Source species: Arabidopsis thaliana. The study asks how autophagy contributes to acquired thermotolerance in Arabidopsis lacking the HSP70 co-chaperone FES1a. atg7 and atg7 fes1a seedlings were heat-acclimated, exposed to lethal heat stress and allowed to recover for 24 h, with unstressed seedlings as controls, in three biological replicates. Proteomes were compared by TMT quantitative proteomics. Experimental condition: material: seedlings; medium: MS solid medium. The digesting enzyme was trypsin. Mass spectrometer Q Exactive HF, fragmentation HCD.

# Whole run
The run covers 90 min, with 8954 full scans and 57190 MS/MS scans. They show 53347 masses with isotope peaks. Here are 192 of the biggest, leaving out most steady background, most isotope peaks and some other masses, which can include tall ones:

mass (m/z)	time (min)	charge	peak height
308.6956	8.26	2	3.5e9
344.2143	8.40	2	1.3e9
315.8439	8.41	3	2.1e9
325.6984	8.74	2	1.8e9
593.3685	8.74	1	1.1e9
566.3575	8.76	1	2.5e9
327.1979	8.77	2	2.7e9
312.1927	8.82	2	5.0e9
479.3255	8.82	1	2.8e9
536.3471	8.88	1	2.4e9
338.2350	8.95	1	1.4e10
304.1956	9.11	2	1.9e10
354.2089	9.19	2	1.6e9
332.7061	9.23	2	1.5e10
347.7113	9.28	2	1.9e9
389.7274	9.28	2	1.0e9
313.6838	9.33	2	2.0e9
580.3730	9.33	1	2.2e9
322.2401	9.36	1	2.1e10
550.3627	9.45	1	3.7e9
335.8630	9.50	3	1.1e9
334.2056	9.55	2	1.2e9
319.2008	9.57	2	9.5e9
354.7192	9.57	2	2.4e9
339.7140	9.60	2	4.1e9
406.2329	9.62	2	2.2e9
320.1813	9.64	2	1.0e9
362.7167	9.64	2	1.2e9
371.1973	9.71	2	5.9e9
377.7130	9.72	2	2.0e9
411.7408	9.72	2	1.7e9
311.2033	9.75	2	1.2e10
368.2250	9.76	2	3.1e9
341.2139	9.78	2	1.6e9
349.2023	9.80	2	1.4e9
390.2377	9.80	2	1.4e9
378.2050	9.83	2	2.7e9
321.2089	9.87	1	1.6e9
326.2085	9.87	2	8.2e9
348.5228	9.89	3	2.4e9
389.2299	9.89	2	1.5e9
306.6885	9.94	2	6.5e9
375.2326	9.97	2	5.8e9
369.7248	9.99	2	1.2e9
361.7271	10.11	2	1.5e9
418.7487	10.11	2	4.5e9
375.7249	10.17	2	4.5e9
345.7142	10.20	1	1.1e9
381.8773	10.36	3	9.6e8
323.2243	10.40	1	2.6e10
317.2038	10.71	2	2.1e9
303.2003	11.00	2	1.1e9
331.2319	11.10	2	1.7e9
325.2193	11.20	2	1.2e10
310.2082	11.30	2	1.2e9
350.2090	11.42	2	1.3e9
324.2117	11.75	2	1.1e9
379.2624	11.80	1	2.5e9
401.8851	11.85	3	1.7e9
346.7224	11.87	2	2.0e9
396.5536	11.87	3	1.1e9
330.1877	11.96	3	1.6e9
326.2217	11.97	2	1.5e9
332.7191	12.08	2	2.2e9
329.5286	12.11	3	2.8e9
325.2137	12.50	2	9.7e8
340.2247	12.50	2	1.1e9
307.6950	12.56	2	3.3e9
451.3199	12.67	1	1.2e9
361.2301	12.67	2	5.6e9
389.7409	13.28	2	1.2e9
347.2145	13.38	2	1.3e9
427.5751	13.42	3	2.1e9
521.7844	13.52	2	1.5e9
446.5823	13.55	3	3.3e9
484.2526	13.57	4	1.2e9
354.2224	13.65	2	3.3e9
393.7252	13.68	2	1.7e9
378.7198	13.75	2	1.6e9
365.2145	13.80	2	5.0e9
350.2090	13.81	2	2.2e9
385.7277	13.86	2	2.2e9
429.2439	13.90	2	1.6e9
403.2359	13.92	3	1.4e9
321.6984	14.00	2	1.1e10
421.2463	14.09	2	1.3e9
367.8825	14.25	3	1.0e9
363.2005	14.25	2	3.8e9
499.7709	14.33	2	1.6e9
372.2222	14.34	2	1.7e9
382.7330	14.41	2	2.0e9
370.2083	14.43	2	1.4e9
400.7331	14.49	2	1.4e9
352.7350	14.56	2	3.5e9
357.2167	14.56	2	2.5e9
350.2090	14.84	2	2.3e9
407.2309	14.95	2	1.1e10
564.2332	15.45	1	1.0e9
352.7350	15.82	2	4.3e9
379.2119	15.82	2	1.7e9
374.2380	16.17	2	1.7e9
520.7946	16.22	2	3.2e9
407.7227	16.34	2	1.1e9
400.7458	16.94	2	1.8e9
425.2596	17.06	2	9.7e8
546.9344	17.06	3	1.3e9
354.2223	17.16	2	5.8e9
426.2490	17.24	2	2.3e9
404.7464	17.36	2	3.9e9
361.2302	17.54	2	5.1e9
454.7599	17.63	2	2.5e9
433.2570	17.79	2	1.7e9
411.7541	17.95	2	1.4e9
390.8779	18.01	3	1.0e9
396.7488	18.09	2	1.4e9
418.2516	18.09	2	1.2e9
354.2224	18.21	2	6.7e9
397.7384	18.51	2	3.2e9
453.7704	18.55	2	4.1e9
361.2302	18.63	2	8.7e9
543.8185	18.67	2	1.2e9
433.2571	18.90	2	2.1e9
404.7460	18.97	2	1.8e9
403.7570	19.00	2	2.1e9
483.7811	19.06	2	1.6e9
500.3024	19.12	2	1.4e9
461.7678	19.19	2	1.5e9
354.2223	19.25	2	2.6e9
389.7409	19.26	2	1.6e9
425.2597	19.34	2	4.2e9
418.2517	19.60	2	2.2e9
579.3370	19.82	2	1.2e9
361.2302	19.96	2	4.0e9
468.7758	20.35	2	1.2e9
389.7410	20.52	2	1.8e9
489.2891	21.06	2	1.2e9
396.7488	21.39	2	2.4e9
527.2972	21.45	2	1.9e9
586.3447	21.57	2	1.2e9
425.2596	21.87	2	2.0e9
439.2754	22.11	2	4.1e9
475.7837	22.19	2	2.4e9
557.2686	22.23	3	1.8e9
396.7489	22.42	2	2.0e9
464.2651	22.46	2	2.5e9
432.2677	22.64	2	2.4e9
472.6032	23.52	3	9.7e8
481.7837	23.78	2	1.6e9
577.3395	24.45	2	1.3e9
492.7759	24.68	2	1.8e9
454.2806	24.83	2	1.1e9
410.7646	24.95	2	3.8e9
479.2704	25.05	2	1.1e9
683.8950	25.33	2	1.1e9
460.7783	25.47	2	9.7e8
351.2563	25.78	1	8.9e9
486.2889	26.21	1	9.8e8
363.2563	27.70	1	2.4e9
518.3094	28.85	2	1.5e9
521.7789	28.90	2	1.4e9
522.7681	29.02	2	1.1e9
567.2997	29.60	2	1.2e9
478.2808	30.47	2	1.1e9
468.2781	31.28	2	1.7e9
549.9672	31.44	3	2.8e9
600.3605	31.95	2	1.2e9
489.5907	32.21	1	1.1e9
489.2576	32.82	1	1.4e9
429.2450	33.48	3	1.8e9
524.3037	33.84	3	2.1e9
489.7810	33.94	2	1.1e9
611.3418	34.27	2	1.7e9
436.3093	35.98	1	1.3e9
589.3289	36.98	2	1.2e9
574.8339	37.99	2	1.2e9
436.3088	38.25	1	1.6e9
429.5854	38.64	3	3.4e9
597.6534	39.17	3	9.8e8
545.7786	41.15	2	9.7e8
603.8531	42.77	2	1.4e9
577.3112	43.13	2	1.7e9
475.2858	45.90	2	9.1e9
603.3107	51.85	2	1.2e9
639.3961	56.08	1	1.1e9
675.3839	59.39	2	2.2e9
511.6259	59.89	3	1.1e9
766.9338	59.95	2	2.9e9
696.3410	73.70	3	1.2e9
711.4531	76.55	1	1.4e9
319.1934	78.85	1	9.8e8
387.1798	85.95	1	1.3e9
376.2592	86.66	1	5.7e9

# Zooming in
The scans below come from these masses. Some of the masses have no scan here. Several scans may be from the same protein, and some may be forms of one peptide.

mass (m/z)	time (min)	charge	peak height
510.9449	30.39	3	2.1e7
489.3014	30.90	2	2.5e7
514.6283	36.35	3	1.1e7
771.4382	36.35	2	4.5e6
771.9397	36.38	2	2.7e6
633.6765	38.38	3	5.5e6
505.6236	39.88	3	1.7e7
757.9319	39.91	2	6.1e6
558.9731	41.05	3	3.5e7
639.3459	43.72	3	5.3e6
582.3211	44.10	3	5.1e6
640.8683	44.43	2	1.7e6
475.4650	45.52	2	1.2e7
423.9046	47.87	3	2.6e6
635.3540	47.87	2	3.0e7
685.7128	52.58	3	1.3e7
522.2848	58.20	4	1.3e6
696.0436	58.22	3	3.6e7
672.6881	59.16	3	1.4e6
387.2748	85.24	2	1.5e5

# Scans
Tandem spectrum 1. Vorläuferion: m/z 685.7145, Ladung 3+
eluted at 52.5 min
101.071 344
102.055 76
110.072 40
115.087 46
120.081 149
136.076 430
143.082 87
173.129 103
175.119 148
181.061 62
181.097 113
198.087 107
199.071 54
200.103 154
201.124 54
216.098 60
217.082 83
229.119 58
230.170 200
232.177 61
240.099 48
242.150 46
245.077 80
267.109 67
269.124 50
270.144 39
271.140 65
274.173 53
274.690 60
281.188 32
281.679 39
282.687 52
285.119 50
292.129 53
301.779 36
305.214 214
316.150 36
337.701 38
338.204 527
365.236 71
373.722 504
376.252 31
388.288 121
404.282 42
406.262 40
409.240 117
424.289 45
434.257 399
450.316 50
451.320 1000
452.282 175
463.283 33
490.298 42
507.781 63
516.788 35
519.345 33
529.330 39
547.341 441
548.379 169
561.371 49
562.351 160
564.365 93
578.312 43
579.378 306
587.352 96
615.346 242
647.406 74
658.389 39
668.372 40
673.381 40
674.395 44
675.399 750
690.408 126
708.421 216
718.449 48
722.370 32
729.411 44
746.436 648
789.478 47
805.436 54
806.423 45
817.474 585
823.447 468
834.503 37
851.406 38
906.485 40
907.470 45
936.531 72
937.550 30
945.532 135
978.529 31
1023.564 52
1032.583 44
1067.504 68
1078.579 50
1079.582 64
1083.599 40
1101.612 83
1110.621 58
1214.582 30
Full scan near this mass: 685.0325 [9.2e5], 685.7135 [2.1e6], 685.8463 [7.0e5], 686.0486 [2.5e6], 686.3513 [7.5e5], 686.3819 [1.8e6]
Putative peptide: [TMTpro]-ELQAAQSSIDEQK[TMTpro]
Estimated probability: 99%
Other possibilities: none
Annotated peaks:
  451.320 y1
  675.399 b3
  746.436 b4
  817.474 b5
  823.447 y4
  547.341 b2
  434.257 b1
  101.071 Q immonium
  579.378 y2
  708.421 y3
  305.214 intact tag
  562.351 y2-NH3
  200.103 internal-QA
  945.532 b6
  690.408 y3-H2O
  198.087 internal-QS-H2O
  173.129 internal-SI-CO
  143.082 internal-AA
  217.082 internal-DE-CO
  245.077 internal-DE
  102.055 E immonium
  647.406 a3
  936.531 y5
  271.140 internal-QAA
  216.098 internal-QS
  229.119 internal-ID
  805.436 y4-H2O
  201.124 internal-SI
  1023.564 y6
  561.371 y2-H2O
  789.478 a5
  242.150 internal-LQ
  115.087 internal-AA-CO
  806.423 y4-NH3
  729.411 b4-NH3
  406.262 a1
  529.330 b2-H2O
  281.679 y2-NH3^2
  316.150 internal-SID
  519.345 a2

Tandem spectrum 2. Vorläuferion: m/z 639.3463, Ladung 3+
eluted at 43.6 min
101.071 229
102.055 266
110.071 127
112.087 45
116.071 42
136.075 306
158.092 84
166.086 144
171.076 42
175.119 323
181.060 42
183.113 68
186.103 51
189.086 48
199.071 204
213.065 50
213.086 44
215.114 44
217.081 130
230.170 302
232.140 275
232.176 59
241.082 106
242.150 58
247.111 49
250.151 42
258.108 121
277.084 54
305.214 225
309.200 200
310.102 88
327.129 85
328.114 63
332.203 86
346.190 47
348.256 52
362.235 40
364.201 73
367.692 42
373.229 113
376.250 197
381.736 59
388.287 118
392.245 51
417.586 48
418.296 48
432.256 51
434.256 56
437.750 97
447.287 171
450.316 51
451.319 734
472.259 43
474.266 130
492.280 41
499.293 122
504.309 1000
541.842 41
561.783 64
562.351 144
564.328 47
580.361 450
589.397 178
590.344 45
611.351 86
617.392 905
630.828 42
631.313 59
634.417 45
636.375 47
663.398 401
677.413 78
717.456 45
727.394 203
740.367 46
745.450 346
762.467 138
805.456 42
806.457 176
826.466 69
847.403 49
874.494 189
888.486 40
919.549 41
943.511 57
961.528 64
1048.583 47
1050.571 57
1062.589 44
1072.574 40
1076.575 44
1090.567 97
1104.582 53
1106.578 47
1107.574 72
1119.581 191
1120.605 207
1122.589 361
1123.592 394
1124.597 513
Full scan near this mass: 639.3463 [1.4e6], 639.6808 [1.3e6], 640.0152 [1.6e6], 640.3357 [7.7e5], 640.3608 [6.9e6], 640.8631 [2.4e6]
Putative peptide: [TMTpro]-AAGLQESEVM[Oxidation]EK[TMTpro]
Estimated probability: 99%
Other possibilities: none
Annotated peaks:
  504.309 b3
  617.392 b4
  451.319 y1
  580.361 y2
  663.398 y3-CH4SO
  745.450 b5
  102.055 E immonium
  101.071 Q immonium
  305.214 intact tag
  727.394 y3
  376.250 b1
  874.494 b6
  589.397 a4
  447.287 b2
  562.351 y2-H2O
  762.467 y4-CH4SO
  1090.567 b8
  332.203 y3-CH4SO^2
  364.201 y3^2
  826.466 y4
  961.528 b7
  242.150 internal-AGL
  943.511 b7-H2O
  348.256 a1
  717.456 a5

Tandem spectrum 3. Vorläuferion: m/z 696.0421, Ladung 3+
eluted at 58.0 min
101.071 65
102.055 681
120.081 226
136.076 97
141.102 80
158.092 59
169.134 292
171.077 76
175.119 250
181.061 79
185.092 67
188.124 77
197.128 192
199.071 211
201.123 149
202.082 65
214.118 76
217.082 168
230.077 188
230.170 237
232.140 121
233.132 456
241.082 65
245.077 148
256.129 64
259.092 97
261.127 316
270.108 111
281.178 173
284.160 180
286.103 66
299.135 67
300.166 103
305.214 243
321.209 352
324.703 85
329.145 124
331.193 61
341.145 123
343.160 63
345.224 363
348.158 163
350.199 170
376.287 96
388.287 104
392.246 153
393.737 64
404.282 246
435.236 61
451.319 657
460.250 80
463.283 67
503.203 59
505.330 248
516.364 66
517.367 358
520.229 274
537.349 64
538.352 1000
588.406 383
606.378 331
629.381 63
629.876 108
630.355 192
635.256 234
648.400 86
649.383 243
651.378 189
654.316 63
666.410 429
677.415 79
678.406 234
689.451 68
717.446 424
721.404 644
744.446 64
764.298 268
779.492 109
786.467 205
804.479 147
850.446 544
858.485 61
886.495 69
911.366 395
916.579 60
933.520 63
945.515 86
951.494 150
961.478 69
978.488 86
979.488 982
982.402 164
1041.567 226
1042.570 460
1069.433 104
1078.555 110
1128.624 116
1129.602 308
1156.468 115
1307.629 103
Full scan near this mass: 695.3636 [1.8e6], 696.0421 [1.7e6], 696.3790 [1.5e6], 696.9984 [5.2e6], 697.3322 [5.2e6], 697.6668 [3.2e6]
Putative peptide: [TMTpro]-SLTDEEVNDLQSK[TMTpro]
Estimated probability: 99%
Other possibilities: none
Annotated peaks:
  538.352 y2
  979.488 b6
  102.055 E immonium
  451.319 y1
  721.404 b4
  850.446 b5
  666.410 y3
  606.378 b3
  505.330 b2
  305.214 intact tag
  649.383 y3-NH3
  392.246 b1
  951.494 a6
  329.145 internal-VND
  1078.555 b7
  779.492 y4
  1307.629 b9
  648.400 y3-H2O
  324.703 y3-H2O^2
  961.478 b6-H2O
  101.071 Q immonium
  343.160 internal-EVN
Probably mixed in: [TMTpro]-VLAESESSAFEDQC[Carbamidomethyl]GR, charge 3, m/z 697.00; its peaks: y1 175.119, y2 232.140, b2 517.367, y4 520.229, b3 588.406, y5 635.256, b4 717.446, y6 764.298, b5 804.479, y7 911.366, b6 933.520, y8 982.402, y9 1069.433, y10 1156.468

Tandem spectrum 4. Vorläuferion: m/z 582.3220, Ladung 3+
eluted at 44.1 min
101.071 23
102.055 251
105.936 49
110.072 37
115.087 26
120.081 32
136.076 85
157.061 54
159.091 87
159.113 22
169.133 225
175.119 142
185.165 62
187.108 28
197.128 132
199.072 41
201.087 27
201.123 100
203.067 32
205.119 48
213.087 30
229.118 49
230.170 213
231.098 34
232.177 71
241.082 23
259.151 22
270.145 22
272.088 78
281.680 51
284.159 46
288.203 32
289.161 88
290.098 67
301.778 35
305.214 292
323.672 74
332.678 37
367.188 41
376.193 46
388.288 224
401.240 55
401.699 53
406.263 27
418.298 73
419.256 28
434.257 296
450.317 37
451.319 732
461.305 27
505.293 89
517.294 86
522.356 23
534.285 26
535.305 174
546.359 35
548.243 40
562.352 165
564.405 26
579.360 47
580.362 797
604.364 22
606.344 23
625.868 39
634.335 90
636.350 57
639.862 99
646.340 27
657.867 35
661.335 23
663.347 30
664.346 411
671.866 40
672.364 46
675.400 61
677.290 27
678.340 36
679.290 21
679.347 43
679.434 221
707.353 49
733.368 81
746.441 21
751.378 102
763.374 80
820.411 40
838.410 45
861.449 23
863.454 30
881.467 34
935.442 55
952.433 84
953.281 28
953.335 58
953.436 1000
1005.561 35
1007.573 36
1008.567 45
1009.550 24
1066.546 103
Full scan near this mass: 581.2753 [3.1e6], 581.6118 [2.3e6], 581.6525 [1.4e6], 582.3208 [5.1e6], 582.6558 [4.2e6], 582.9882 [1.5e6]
Putative peptide: [TMTpro]-ETESSDLVEK[TMTpro]
Estimated probability: 99%
Other possibilities: none
Annotated peaks:
  953.436 b6
  580.362 y2
  451.319 y1
  664.346 b3
  434.257 b1
  305.214 intact tag
  102.055 E immonium
  679.434 y3
  535.305 b2
  562.352 y2-H2O
  751.378 b4
  201.123 internal-DL-CO
  517.294 b2-H2O
  733.368 b4-H2O
  272.088 internal-SSD-H2O
  290.098 internal-SSD
  636.350 a3
  281.680 y2-H2O^2
  229.118 internal-DL
  838.410 b5
  231.098 internal-TE
  203.067 internal-SD
  213.087 internal-TE-H2O
  646.340 b3-H2O
  406.263 a1

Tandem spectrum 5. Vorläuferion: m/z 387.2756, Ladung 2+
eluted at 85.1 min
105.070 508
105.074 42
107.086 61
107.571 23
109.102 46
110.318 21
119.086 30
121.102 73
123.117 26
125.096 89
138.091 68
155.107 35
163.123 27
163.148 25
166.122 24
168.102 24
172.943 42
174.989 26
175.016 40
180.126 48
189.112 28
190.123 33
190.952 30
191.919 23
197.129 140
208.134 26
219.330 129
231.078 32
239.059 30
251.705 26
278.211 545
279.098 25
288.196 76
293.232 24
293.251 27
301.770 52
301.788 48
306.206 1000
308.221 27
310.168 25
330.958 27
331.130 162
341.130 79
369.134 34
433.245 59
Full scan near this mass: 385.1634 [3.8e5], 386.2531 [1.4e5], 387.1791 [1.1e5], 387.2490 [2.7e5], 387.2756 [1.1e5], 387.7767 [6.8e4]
Putative peptide: unknown

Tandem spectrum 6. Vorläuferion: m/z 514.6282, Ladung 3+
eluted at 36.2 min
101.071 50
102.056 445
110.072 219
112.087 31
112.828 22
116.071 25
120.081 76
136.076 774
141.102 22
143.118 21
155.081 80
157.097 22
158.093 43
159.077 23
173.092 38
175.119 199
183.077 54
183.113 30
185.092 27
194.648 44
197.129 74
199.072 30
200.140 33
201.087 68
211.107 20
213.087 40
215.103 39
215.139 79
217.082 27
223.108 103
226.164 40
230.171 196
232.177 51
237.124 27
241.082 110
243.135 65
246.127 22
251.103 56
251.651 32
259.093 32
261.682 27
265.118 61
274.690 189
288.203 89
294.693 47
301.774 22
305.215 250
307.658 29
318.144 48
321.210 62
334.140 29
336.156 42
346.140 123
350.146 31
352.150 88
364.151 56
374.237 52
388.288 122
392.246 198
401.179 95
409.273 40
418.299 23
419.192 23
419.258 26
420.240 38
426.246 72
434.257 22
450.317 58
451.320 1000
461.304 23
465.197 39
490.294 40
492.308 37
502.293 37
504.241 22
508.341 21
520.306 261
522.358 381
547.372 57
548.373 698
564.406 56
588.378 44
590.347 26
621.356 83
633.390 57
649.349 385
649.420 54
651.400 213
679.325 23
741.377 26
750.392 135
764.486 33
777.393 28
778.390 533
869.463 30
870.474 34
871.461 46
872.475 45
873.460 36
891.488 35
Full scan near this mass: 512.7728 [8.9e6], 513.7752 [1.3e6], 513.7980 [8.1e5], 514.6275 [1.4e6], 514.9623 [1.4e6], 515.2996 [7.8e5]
Putative peptide: [TMTpro]-SQEEIEAK[TMTpro]
Estimated probability: 99%
Other possibilities: none
Annotated peaks:
  451.320 y1
  778.390 b4
  102.056 E immonium
  649.349 b3
  522.358 y2
  520.306 b2
  305.215 intact tag
  651.400 y3
  392.246 b1
  750.392 a4
  621.356 a3
  633.390 y3-H2O
  374.237 y4-NH3^2
  101.071 Q immonium
  226.164 y1^2
  502.293 b2-H2O
  492.308 a2
  873.460 b5-H2O
  764.486 y4
  261.682 y2^2

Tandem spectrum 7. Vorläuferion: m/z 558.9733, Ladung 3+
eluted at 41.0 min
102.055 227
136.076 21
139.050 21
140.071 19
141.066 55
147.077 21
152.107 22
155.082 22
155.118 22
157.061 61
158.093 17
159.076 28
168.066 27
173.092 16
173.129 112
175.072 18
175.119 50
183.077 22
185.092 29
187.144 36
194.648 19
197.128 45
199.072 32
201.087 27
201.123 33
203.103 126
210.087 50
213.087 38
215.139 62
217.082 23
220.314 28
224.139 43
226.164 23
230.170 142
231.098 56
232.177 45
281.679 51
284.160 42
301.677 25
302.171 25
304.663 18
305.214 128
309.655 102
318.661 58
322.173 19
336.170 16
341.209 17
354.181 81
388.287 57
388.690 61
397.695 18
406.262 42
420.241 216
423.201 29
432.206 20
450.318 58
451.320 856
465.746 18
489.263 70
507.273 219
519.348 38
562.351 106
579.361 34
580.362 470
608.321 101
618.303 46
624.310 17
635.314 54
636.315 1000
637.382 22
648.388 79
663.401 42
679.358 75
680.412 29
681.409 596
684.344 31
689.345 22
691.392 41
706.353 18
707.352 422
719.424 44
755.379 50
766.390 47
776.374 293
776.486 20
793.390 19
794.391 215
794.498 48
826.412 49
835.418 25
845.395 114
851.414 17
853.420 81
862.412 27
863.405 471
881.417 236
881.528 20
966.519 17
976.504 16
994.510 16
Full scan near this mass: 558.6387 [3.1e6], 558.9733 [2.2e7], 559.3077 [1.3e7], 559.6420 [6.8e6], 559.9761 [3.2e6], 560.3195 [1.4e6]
Putative peptide: [TMTpro]-DSEASSLTEK[TMTpro]
Estimated probability: 99%
Other possibilities: none
Annotated peaks:
  636.315 b3
  451.320 y1
  681.409 y3
  863.405 b6-H2O
  580.362 y2
  707.352 b4
  776.374 b5-H2O
  881.417 b6
  102.055 E immonium
  507.273 b2
  420.241 b1
  794.391 b5
  305.214 intact tag
  203.103 internal-TE-CO
  173.129 internal-SL-CO
  562.351 y2-H2O
  608.321 a3
  853.420 a6
  679.358 a4
  489.263 b2-H2O
  215.139 internal-LT
  157.061 internal-SS-H2O
  231.098 internal-TE
  141.066 internal-AS-H2O
  281.679 y2-H2O^2
  794.498 y4
  766.390 a5
  618.303 b3-H2O
  197.128 internal-LT-H2O
  663.401 y3-H2O
  284.160 internal-SLT-H2O
  213.087 internal-TE-H2O
  187.144 internal-LT-CO
  201.123 internal-SL
  199.072 internal-SE-H2O
  159.076 internal-AS
  201.087 internal-EA
  302.171 internal-SLT
  217.082 internal-SE
  226.164 y1^2
  183.077 internal-EA-H2O
  689.345 b4-H2O
  147.077 internal-SS-CO
  881.528 y5
  776.486 y4-H2O
  175.072 internal-SS
  341.209 y3^2
  173.092 internal-EA-CO
  994.510 b7

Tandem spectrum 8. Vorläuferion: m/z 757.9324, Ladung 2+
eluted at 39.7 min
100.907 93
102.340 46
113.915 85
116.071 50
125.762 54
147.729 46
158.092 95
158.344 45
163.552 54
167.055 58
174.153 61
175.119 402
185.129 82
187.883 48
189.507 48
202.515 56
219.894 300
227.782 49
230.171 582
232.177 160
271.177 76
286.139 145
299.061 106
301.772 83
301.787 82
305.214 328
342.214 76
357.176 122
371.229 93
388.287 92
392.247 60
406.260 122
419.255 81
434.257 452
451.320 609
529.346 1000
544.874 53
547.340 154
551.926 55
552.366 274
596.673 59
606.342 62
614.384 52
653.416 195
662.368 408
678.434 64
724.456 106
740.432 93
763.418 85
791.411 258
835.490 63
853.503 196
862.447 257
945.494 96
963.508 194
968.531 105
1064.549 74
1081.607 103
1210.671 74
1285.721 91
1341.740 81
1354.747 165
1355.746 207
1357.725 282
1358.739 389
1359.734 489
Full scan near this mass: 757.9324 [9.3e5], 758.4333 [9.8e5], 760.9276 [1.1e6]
Putative peptide: [TMTpro]-EIDEATTK[TMTpro]
Estimated probability: 99%
Other possibilities: none
Annotated peaks:
  451.320 y1
  434.257 b1
  662.368 b3
  305.214 intact tag
  552.366 y2
  791.411 b4
  862.447 b5
  853.503 y5
  653.416 y3
  963.508 b6
  547.340 b2
  406.260 a1
  724.456 y4
  968.531 y6
  1081.607 y7
  945.494 b6-H2O
  763.418 a4
  1064.549 b7
  835.490 y5-H2O

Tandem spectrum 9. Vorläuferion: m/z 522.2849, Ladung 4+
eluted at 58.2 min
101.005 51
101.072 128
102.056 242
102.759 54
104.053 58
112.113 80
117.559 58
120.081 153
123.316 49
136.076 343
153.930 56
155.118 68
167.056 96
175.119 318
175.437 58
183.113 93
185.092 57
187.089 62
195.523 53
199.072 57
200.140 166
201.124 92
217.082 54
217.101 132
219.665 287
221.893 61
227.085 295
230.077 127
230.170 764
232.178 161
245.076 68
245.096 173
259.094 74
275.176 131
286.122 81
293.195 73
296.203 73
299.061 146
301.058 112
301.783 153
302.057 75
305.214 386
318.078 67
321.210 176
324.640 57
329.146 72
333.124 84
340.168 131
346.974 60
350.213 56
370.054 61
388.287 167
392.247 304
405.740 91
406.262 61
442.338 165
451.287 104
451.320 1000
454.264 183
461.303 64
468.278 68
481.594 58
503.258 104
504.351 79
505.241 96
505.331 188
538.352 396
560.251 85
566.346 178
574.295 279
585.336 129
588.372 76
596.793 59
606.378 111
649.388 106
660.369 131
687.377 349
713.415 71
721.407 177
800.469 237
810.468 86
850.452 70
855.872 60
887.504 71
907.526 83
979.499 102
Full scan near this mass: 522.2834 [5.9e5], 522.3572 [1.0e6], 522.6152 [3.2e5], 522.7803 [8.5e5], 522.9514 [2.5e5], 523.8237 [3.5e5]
The same neutral mass as scan 3, in a different charge state and at about the same time. The peaks in common include that scan's b1, b2, b3, b4, b5, b6, y1 and y2.
Putative peptide: [TMTpro]-SLTDEEVNDLQSK[TMTpro]
Estimated probability: 99%
Other possibilities: none
Annotated peaks:
  451.320 y1
  538.352 y2
  305.214 intact tag
  392.247 b1
  102.056 E immonium
  505.331 b2
  721.407 b4
  101.072 Q immonium
  606.378 b3
  649.388 y3-NH3
  979.499 b6
  588.372 b3-H2O
  329.146 internal-VND
  850.452 b5

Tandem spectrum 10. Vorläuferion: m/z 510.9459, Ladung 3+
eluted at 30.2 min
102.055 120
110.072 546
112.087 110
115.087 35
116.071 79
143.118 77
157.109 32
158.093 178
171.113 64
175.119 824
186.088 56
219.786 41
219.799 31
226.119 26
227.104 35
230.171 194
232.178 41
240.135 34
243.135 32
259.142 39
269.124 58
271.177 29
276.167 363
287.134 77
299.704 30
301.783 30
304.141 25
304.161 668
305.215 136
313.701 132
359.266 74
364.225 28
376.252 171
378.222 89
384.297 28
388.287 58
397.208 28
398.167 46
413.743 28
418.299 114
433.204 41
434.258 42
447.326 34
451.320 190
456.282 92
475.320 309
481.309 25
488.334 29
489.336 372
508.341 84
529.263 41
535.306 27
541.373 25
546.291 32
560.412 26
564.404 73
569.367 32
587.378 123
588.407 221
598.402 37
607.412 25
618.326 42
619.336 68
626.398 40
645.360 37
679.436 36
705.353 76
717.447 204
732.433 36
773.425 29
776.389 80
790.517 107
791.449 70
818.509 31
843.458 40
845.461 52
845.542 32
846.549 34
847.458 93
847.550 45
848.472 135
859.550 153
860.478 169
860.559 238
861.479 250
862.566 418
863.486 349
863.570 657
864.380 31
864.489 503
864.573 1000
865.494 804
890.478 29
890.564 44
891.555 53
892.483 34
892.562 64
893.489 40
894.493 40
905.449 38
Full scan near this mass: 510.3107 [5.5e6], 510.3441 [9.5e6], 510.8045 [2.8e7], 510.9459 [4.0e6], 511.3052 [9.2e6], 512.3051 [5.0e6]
Putative peptide: [TMTpro]-LAHEASGVADTR
Estimated probability: 99%
Other possibilities: none
Annotated peaks:
  175.119 y1
  110.072 H immonium
  489.336 b2
  276.167 y2
  158.093 y1-NH3
  305.215 intact tag
  313.701 b3^2
  102.055 E immonium
  418.299 b1
  112.087 R-NH3 immonium
  378.222 b4^2
  776.389 y8
  705.353 y7
  618.326 y6
  626.398 b3
  259.142 y2-NH3
  598.402 a3
  157.109 y1-H2O
  413.743 b5^2
  535.306 b8^2

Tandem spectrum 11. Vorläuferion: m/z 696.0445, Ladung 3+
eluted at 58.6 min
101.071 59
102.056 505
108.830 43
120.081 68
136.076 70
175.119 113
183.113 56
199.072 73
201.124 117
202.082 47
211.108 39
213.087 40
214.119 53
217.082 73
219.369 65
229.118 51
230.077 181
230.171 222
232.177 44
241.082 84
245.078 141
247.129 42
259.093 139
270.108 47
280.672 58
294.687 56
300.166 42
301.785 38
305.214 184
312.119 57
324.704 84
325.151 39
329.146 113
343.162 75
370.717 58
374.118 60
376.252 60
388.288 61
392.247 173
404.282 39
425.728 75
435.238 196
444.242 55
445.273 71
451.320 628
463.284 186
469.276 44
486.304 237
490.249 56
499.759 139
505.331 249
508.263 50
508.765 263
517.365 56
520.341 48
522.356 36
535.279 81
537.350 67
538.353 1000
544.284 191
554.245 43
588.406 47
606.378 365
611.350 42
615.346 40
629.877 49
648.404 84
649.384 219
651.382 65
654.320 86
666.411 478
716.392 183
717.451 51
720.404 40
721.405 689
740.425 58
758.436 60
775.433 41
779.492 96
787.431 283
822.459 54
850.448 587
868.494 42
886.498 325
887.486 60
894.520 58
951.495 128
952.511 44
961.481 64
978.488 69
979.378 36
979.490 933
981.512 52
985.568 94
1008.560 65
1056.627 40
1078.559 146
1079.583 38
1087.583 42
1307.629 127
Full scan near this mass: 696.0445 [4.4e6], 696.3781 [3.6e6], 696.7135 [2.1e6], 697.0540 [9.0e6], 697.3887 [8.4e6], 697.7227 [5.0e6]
The same neutral mass as scan 9, in a different charge state and at about the same time. The peaks in common include scan 9's b1, b2, b3, b4, b5, b6, y1 and y2.
Putative peptide: [TMTpro]-SLTDEEVNDLQSK[TMTpro]
Estimated probability: 99%
Other possibilities: none
Annotated peaks:
  538.353 y2
  979.490 b6
  721.405 b4
  451.320 y1
  850.448 b5
  102.056 E immonium
  666.411 y3
  606.378 b3
  505.331 b2
  649.384 y3-NH3
  305.214 intact tag
  230.077 internal-ND
  392.247 b1
  1078.559 b7
  245.078 internal-DE
  259.093 internal-EE
  951.495 a6
  1307.629 b9
  201.124 internal-EV-CO
  329.146 internal-VND
  779.492 y4
  241.082 internal-EE-H2O
  648.404 y3-H2O
  324.704 y3-H2O^2
  343.162 internal-EVN
  199.072 internal-TD-H2O
  217.082 internal-TD
  1008.560 y6
  961.481 b6-H2O
  374.118 internal-DEE
  101.071 Q immonium
  894.520 y5
  214.119 internal-VN
  229.118 internal-EV
  520.341 y2-H2O
  202.082 internal-ND-CO
  325.151 internal-EVN-H2O
  211.108 internal-EV-H2O

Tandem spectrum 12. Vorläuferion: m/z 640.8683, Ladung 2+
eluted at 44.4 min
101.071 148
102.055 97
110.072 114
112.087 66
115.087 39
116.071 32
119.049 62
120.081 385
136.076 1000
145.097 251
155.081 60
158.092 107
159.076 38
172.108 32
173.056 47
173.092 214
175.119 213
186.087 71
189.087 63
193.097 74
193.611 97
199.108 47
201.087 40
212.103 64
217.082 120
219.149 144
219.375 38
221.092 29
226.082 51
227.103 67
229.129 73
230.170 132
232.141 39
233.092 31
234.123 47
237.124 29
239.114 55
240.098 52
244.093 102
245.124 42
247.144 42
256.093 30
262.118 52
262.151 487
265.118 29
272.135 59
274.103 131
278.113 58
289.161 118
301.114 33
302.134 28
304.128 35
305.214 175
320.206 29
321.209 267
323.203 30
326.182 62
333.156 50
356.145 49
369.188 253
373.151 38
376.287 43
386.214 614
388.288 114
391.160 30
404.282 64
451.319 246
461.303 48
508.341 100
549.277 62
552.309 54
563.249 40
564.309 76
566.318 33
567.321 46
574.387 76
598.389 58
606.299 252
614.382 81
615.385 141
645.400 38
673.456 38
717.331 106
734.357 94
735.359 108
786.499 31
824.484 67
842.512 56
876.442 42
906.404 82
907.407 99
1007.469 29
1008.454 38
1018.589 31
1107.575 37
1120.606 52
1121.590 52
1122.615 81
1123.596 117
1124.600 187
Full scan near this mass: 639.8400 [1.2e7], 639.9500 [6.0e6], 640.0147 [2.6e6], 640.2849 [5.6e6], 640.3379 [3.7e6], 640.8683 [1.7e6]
Putative peptide: [TMTpro]-VGLVTEDSR as its M+1 isotope
Estimated probability: 75%
Other possibilities: none
Annotated peaks:
  262.151 y2
  175.119 y1
  305.214 intact tag
  158.092 y1-NH3
  102.055 E immonium
  574.387 b3
  112.087 R-NH3 immonium
  404.282 b1
  461.303 b2
  376.287 a1
  876.442 y8
  245.124 y2-NH3
  673.456 b4

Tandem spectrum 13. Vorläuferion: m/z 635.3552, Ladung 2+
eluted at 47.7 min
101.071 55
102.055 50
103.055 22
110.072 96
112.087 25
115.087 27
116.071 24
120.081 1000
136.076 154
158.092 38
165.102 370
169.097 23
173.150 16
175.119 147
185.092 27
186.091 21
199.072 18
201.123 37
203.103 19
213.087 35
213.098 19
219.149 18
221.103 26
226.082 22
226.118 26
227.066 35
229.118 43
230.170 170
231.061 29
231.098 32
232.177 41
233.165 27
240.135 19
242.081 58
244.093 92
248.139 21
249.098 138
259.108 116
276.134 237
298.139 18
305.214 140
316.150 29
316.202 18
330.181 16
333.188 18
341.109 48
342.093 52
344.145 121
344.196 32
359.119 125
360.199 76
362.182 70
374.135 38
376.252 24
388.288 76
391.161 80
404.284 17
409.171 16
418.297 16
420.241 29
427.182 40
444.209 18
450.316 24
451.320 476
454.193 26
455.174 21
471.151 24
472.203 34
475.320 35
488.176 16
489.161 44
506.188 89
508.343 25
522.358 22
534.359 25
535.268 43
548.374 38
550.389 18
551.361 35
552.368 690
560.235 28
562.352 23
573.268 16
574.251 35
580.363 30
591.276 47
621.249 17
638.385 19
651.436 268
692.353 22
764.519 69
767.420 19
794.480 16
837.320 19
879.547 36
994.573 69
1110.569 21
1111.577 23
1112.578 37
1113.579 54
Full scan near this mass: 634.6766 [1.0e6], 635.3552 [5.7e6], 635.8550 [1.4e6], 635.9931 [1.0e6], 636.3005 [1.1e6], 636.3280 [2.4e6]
Putative peptide: FQDDLVTK[TMTpro]
Estimated probability: 99%
Other possibilities: none
Annotated peaks:
  120.081 F immonium
  552.368 y2
  451.320 y1
  651.436 y3
  276.134 b2
  305.214 intact tag
  359.119 internal-QDD
  344.145 internal-DDL
  259.108 b2-NH3
  244.093 internal-QD
  506.188 b4
  391.161 b3
  994.573 y6
  764.519 y4
  101.071 Q immonium
  489.161 b4-NH3
  229.118 internal-DL
  374.135 b3-NH3
  201.123 internal-VT
  879.547 y5
  472.203 internal-QDDL
  231.061 internal-DD
  534.359 y2-H2O
  248.139 a2
  488.176 b4-H2O

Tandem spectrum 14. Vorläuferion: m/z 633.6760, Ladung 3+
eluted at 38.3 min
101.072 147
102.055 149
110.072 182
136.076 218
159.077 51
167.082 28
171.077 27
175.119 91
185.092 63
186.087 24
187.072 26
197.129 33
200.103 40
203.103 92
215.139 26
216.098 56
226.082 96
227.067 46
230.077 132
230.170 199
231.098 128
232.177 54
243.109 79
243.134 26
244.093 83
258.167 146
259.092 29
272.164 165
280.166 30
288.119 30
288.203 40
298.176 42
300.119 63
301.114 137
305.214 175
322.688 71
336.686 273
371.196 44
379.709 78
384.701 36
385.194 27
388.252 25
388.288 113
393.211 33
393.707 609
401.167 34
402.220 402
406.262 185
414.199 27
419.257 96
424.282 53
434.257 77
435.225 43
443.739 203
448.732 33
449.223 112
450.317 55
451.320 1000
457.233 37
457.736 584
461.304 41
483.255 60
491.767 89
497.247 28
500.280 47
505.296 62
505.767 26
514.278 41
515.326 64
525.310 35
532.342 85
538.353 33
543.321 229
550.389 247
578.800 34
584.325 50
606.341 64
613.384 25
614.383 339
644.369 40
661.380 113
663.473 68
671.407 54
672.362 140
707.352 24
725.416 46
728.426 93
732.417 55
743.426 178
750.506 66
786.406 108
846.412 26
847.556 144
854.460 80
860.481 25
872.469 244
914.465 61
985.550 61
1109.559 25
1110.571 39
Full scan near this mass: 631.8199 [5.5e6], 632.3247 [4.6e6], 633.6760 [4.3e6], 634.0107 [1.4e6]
Putative peptide: [TMTpro]-THENQIEEYK[TMTpro]
Estimated probability: 99%
Other possibilities: none
Annotated peaks:
  451.320 y1
  393.707 b4^2
  457.736 b5^2
  614.383 y2
  336.686 b3^2
  872.469 y4
  543.321 b2
  136.076 Y immonium
  406.262 b1
  110.072 H immonium
  743.426 y3
  305.214 intact tag
  272.164 b2^2
  102.055 E immonium
  101.072 Q immonium
  672.362 b3
  231.098 internal-EE-CO
  449.223 b5-NH3^2
  786.406 b4
  226.082 internal-EN-H2O
  244.093 internal-EN
  854.460 y4-H2O
  243.109 internal-NQ
  515.326 a2
  914.465 b5
  985.550 y5
  216.098 internal-EN-CO
  725.416 y3-H2O
  514.278 b6^2
  644.369 a3
  384.701 b4-H2O^2
  525.310 b2-H2O
  578.800 b7^2
  448.732 b5-H2O^2
  259.092 internal-EE
  385.194 b4-NH3^2
  215.139 internal-IE-CO
  505.767 b6-NH3^2
  243.134 internal-IE

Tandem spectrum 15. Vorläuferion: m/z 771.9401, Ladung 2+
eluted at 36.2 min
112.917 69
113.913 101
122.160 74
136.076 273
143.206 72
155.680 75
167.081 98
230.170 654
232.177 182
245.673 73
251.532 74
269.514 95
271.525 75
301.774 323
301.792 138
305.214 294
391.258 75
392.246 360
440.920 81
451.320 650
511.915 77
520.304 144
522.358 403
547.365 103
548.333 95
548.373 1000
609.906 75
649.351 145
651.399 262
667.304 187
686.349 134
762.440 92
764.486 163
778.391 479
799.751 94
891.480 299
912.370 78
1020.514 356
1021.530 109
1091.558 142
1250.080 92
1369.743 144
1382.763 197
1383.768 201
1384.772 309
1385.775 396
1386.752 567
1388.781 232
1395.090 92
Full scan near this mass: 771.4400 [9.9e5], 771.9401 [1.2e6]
Putative peptide: [TMTpro]-SQEEIEAK[TMTpro] as its M+1 isotope
Estimated probability: 99%
Other possibilities: none
Annotated peaks:
  451.320 y1
  778.391 b4
  522.358 y2
  392.246 b1
  1020.514 b6
  891.480 b5
  305.214 intact tag
  651.399 y3
  764.486 y4
  649.351 b3
  520.304 b2
  1091.558 b7
  762.440 p-H2O^2

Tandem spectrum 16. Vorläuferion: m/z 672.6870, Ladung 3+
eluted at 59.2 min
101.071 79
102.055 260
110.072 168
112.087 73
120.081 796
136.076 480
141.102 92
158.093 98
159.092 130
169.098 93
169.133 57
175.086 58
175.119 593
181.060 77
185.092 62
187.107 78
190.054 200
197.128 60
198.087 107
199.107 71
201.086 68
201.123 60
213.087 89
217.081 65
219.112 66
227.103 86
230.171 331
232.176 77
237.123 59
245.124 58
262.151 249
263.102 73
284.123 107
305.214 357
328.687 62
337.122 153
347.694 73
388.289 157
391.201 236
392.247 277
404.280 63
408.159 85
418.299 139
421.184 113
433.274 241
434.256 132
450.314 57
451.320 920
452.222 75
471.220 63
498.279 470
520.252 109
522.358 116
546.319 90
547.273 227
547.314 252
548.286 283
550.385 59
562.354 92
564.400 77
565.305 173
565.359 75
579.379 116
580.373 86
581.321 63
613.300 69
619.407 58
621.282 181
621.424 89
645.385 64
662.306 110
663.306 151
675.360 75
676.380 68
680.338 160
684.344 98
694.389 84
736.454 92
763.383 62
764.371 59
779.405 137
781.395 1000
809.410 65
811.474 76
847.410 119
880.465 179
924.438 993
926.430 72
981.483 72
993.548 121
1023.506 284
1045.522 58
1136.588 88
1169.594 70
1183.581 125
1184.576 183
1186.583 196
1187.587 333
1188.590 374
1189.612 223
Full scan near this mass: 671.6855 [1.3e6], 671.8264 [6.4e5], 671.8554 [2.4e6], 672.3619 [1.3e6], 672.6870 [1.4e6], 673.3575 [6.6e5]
Putative peptide: [TMTpro]-QNFDDVLVPADHVSR
Estimated probability: 99%
Other possibilities: none
Annotated peaks:
  781.395 y7
  924.438 b5
  120.081 F immonium
  175.119 y1
  498.279 y4
  305.214 intact tag
  1023.506 b6
  547.314 b2
  262.151 y2
  433.274 b1
  391.201 y7^2
  880.465 y8
  110.072 H immonium
  993.548 y9
  421.184 internal-PADH
  520.252 internal-PADHV
  284.123 internal-PAD
  158.093 y1-NH3
  684.344 y6
  1136.588 b7
  694.389 b3
  101.071 Q immonium
  112.087 R-NH3 immonium
  613.300 y5
  676.380 b3-H2O
  809.410 b4
  763.383 y7-H2O
  764.371 y7-NH3
  245.124 y2-NH3

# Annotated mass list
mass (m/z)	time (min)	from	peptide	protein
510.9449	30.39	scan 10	[TMTpro]-LAHEASGVADTR	PICC
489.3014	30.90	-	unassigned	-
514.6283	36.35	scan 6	[TMTpro]-SQEEIEAK[TMTpro]	PICC
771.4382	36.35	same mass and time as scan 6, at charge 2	[TMTpro]-SQEEIEAK[TMTpro]	PICC
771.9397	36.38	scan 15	[TMTpro]-SQEEIEAK[TMTpro] as its M+1 isotope	PICC
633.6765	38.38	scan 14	[TMTpro]-THENQIEEYK[TMTpro]	PICC
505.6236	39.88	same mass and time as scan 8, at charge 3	[TMTpro]-EIDEATTK[TMTpro]	PICC
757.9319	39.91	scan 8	[TMTpro]-EIDEATTK[TMTpro]	PICC
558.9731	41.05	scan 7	[TMTpro]-DSEASSLTEK[TMTpro]	PICC
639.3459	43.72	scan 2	[TMTpro]-AAGLQESEVM[Oxidation]EK[TMTpro]	PICC
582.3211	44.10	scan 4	[TMTpro]-ETESSDLVEK[TMTpro]	PICC
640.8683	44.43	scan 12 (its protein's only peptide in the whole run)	[TMTpro]-VGLVTEDSR as its M+1 isotope (uncertain)	ZDP, if the peptide is right (rests on one peptide)
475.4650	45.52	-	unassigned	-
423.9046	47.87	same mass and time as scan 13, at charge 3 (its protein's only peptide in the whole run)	FQDDLVTK[TMTpro]	ATP4 (rests on one peptide)
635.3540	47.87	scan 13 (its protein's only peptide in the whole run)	FQDDLVTK[TMTpro]	ATP4 (rests on one peptide)
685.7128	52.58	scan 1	[TMTpro]-ELQAAQSSIDEQK[TMTpro]	PICC
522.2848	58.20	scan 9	[TMTpro]-SLTDEEVNDLQSK[TMTpro]	At3g58140
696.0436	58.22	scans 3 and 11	[TMTpro]-SLTDEEVNDLQSK[TMTpro]	At3g58140
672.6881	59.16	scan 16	[TMTpro]-QNFDDVLVPADHVSR	At3g58140
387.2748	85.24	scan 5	unassigned	-

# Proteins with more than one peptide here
- Scans 1, 2, 4, 6, 7, 8, 10, 14 and 15: 8 peptides of Early endosome antigen (PICC, F4ISU2). These scans cover residues 757-768, 782-789, 819-828, 938-947, 950-959, 961-972, 1192-1204 and 1221-1228 of its 1333 residues.
- Scans 3, 9, 11 and 16: 2 peptides of Phenylalanine--tRNA ligase, chloroplastic/mitochondrial (At3g58140, Q94K73). These scans cover residues 130-144 and 403-415 of its 429 residues.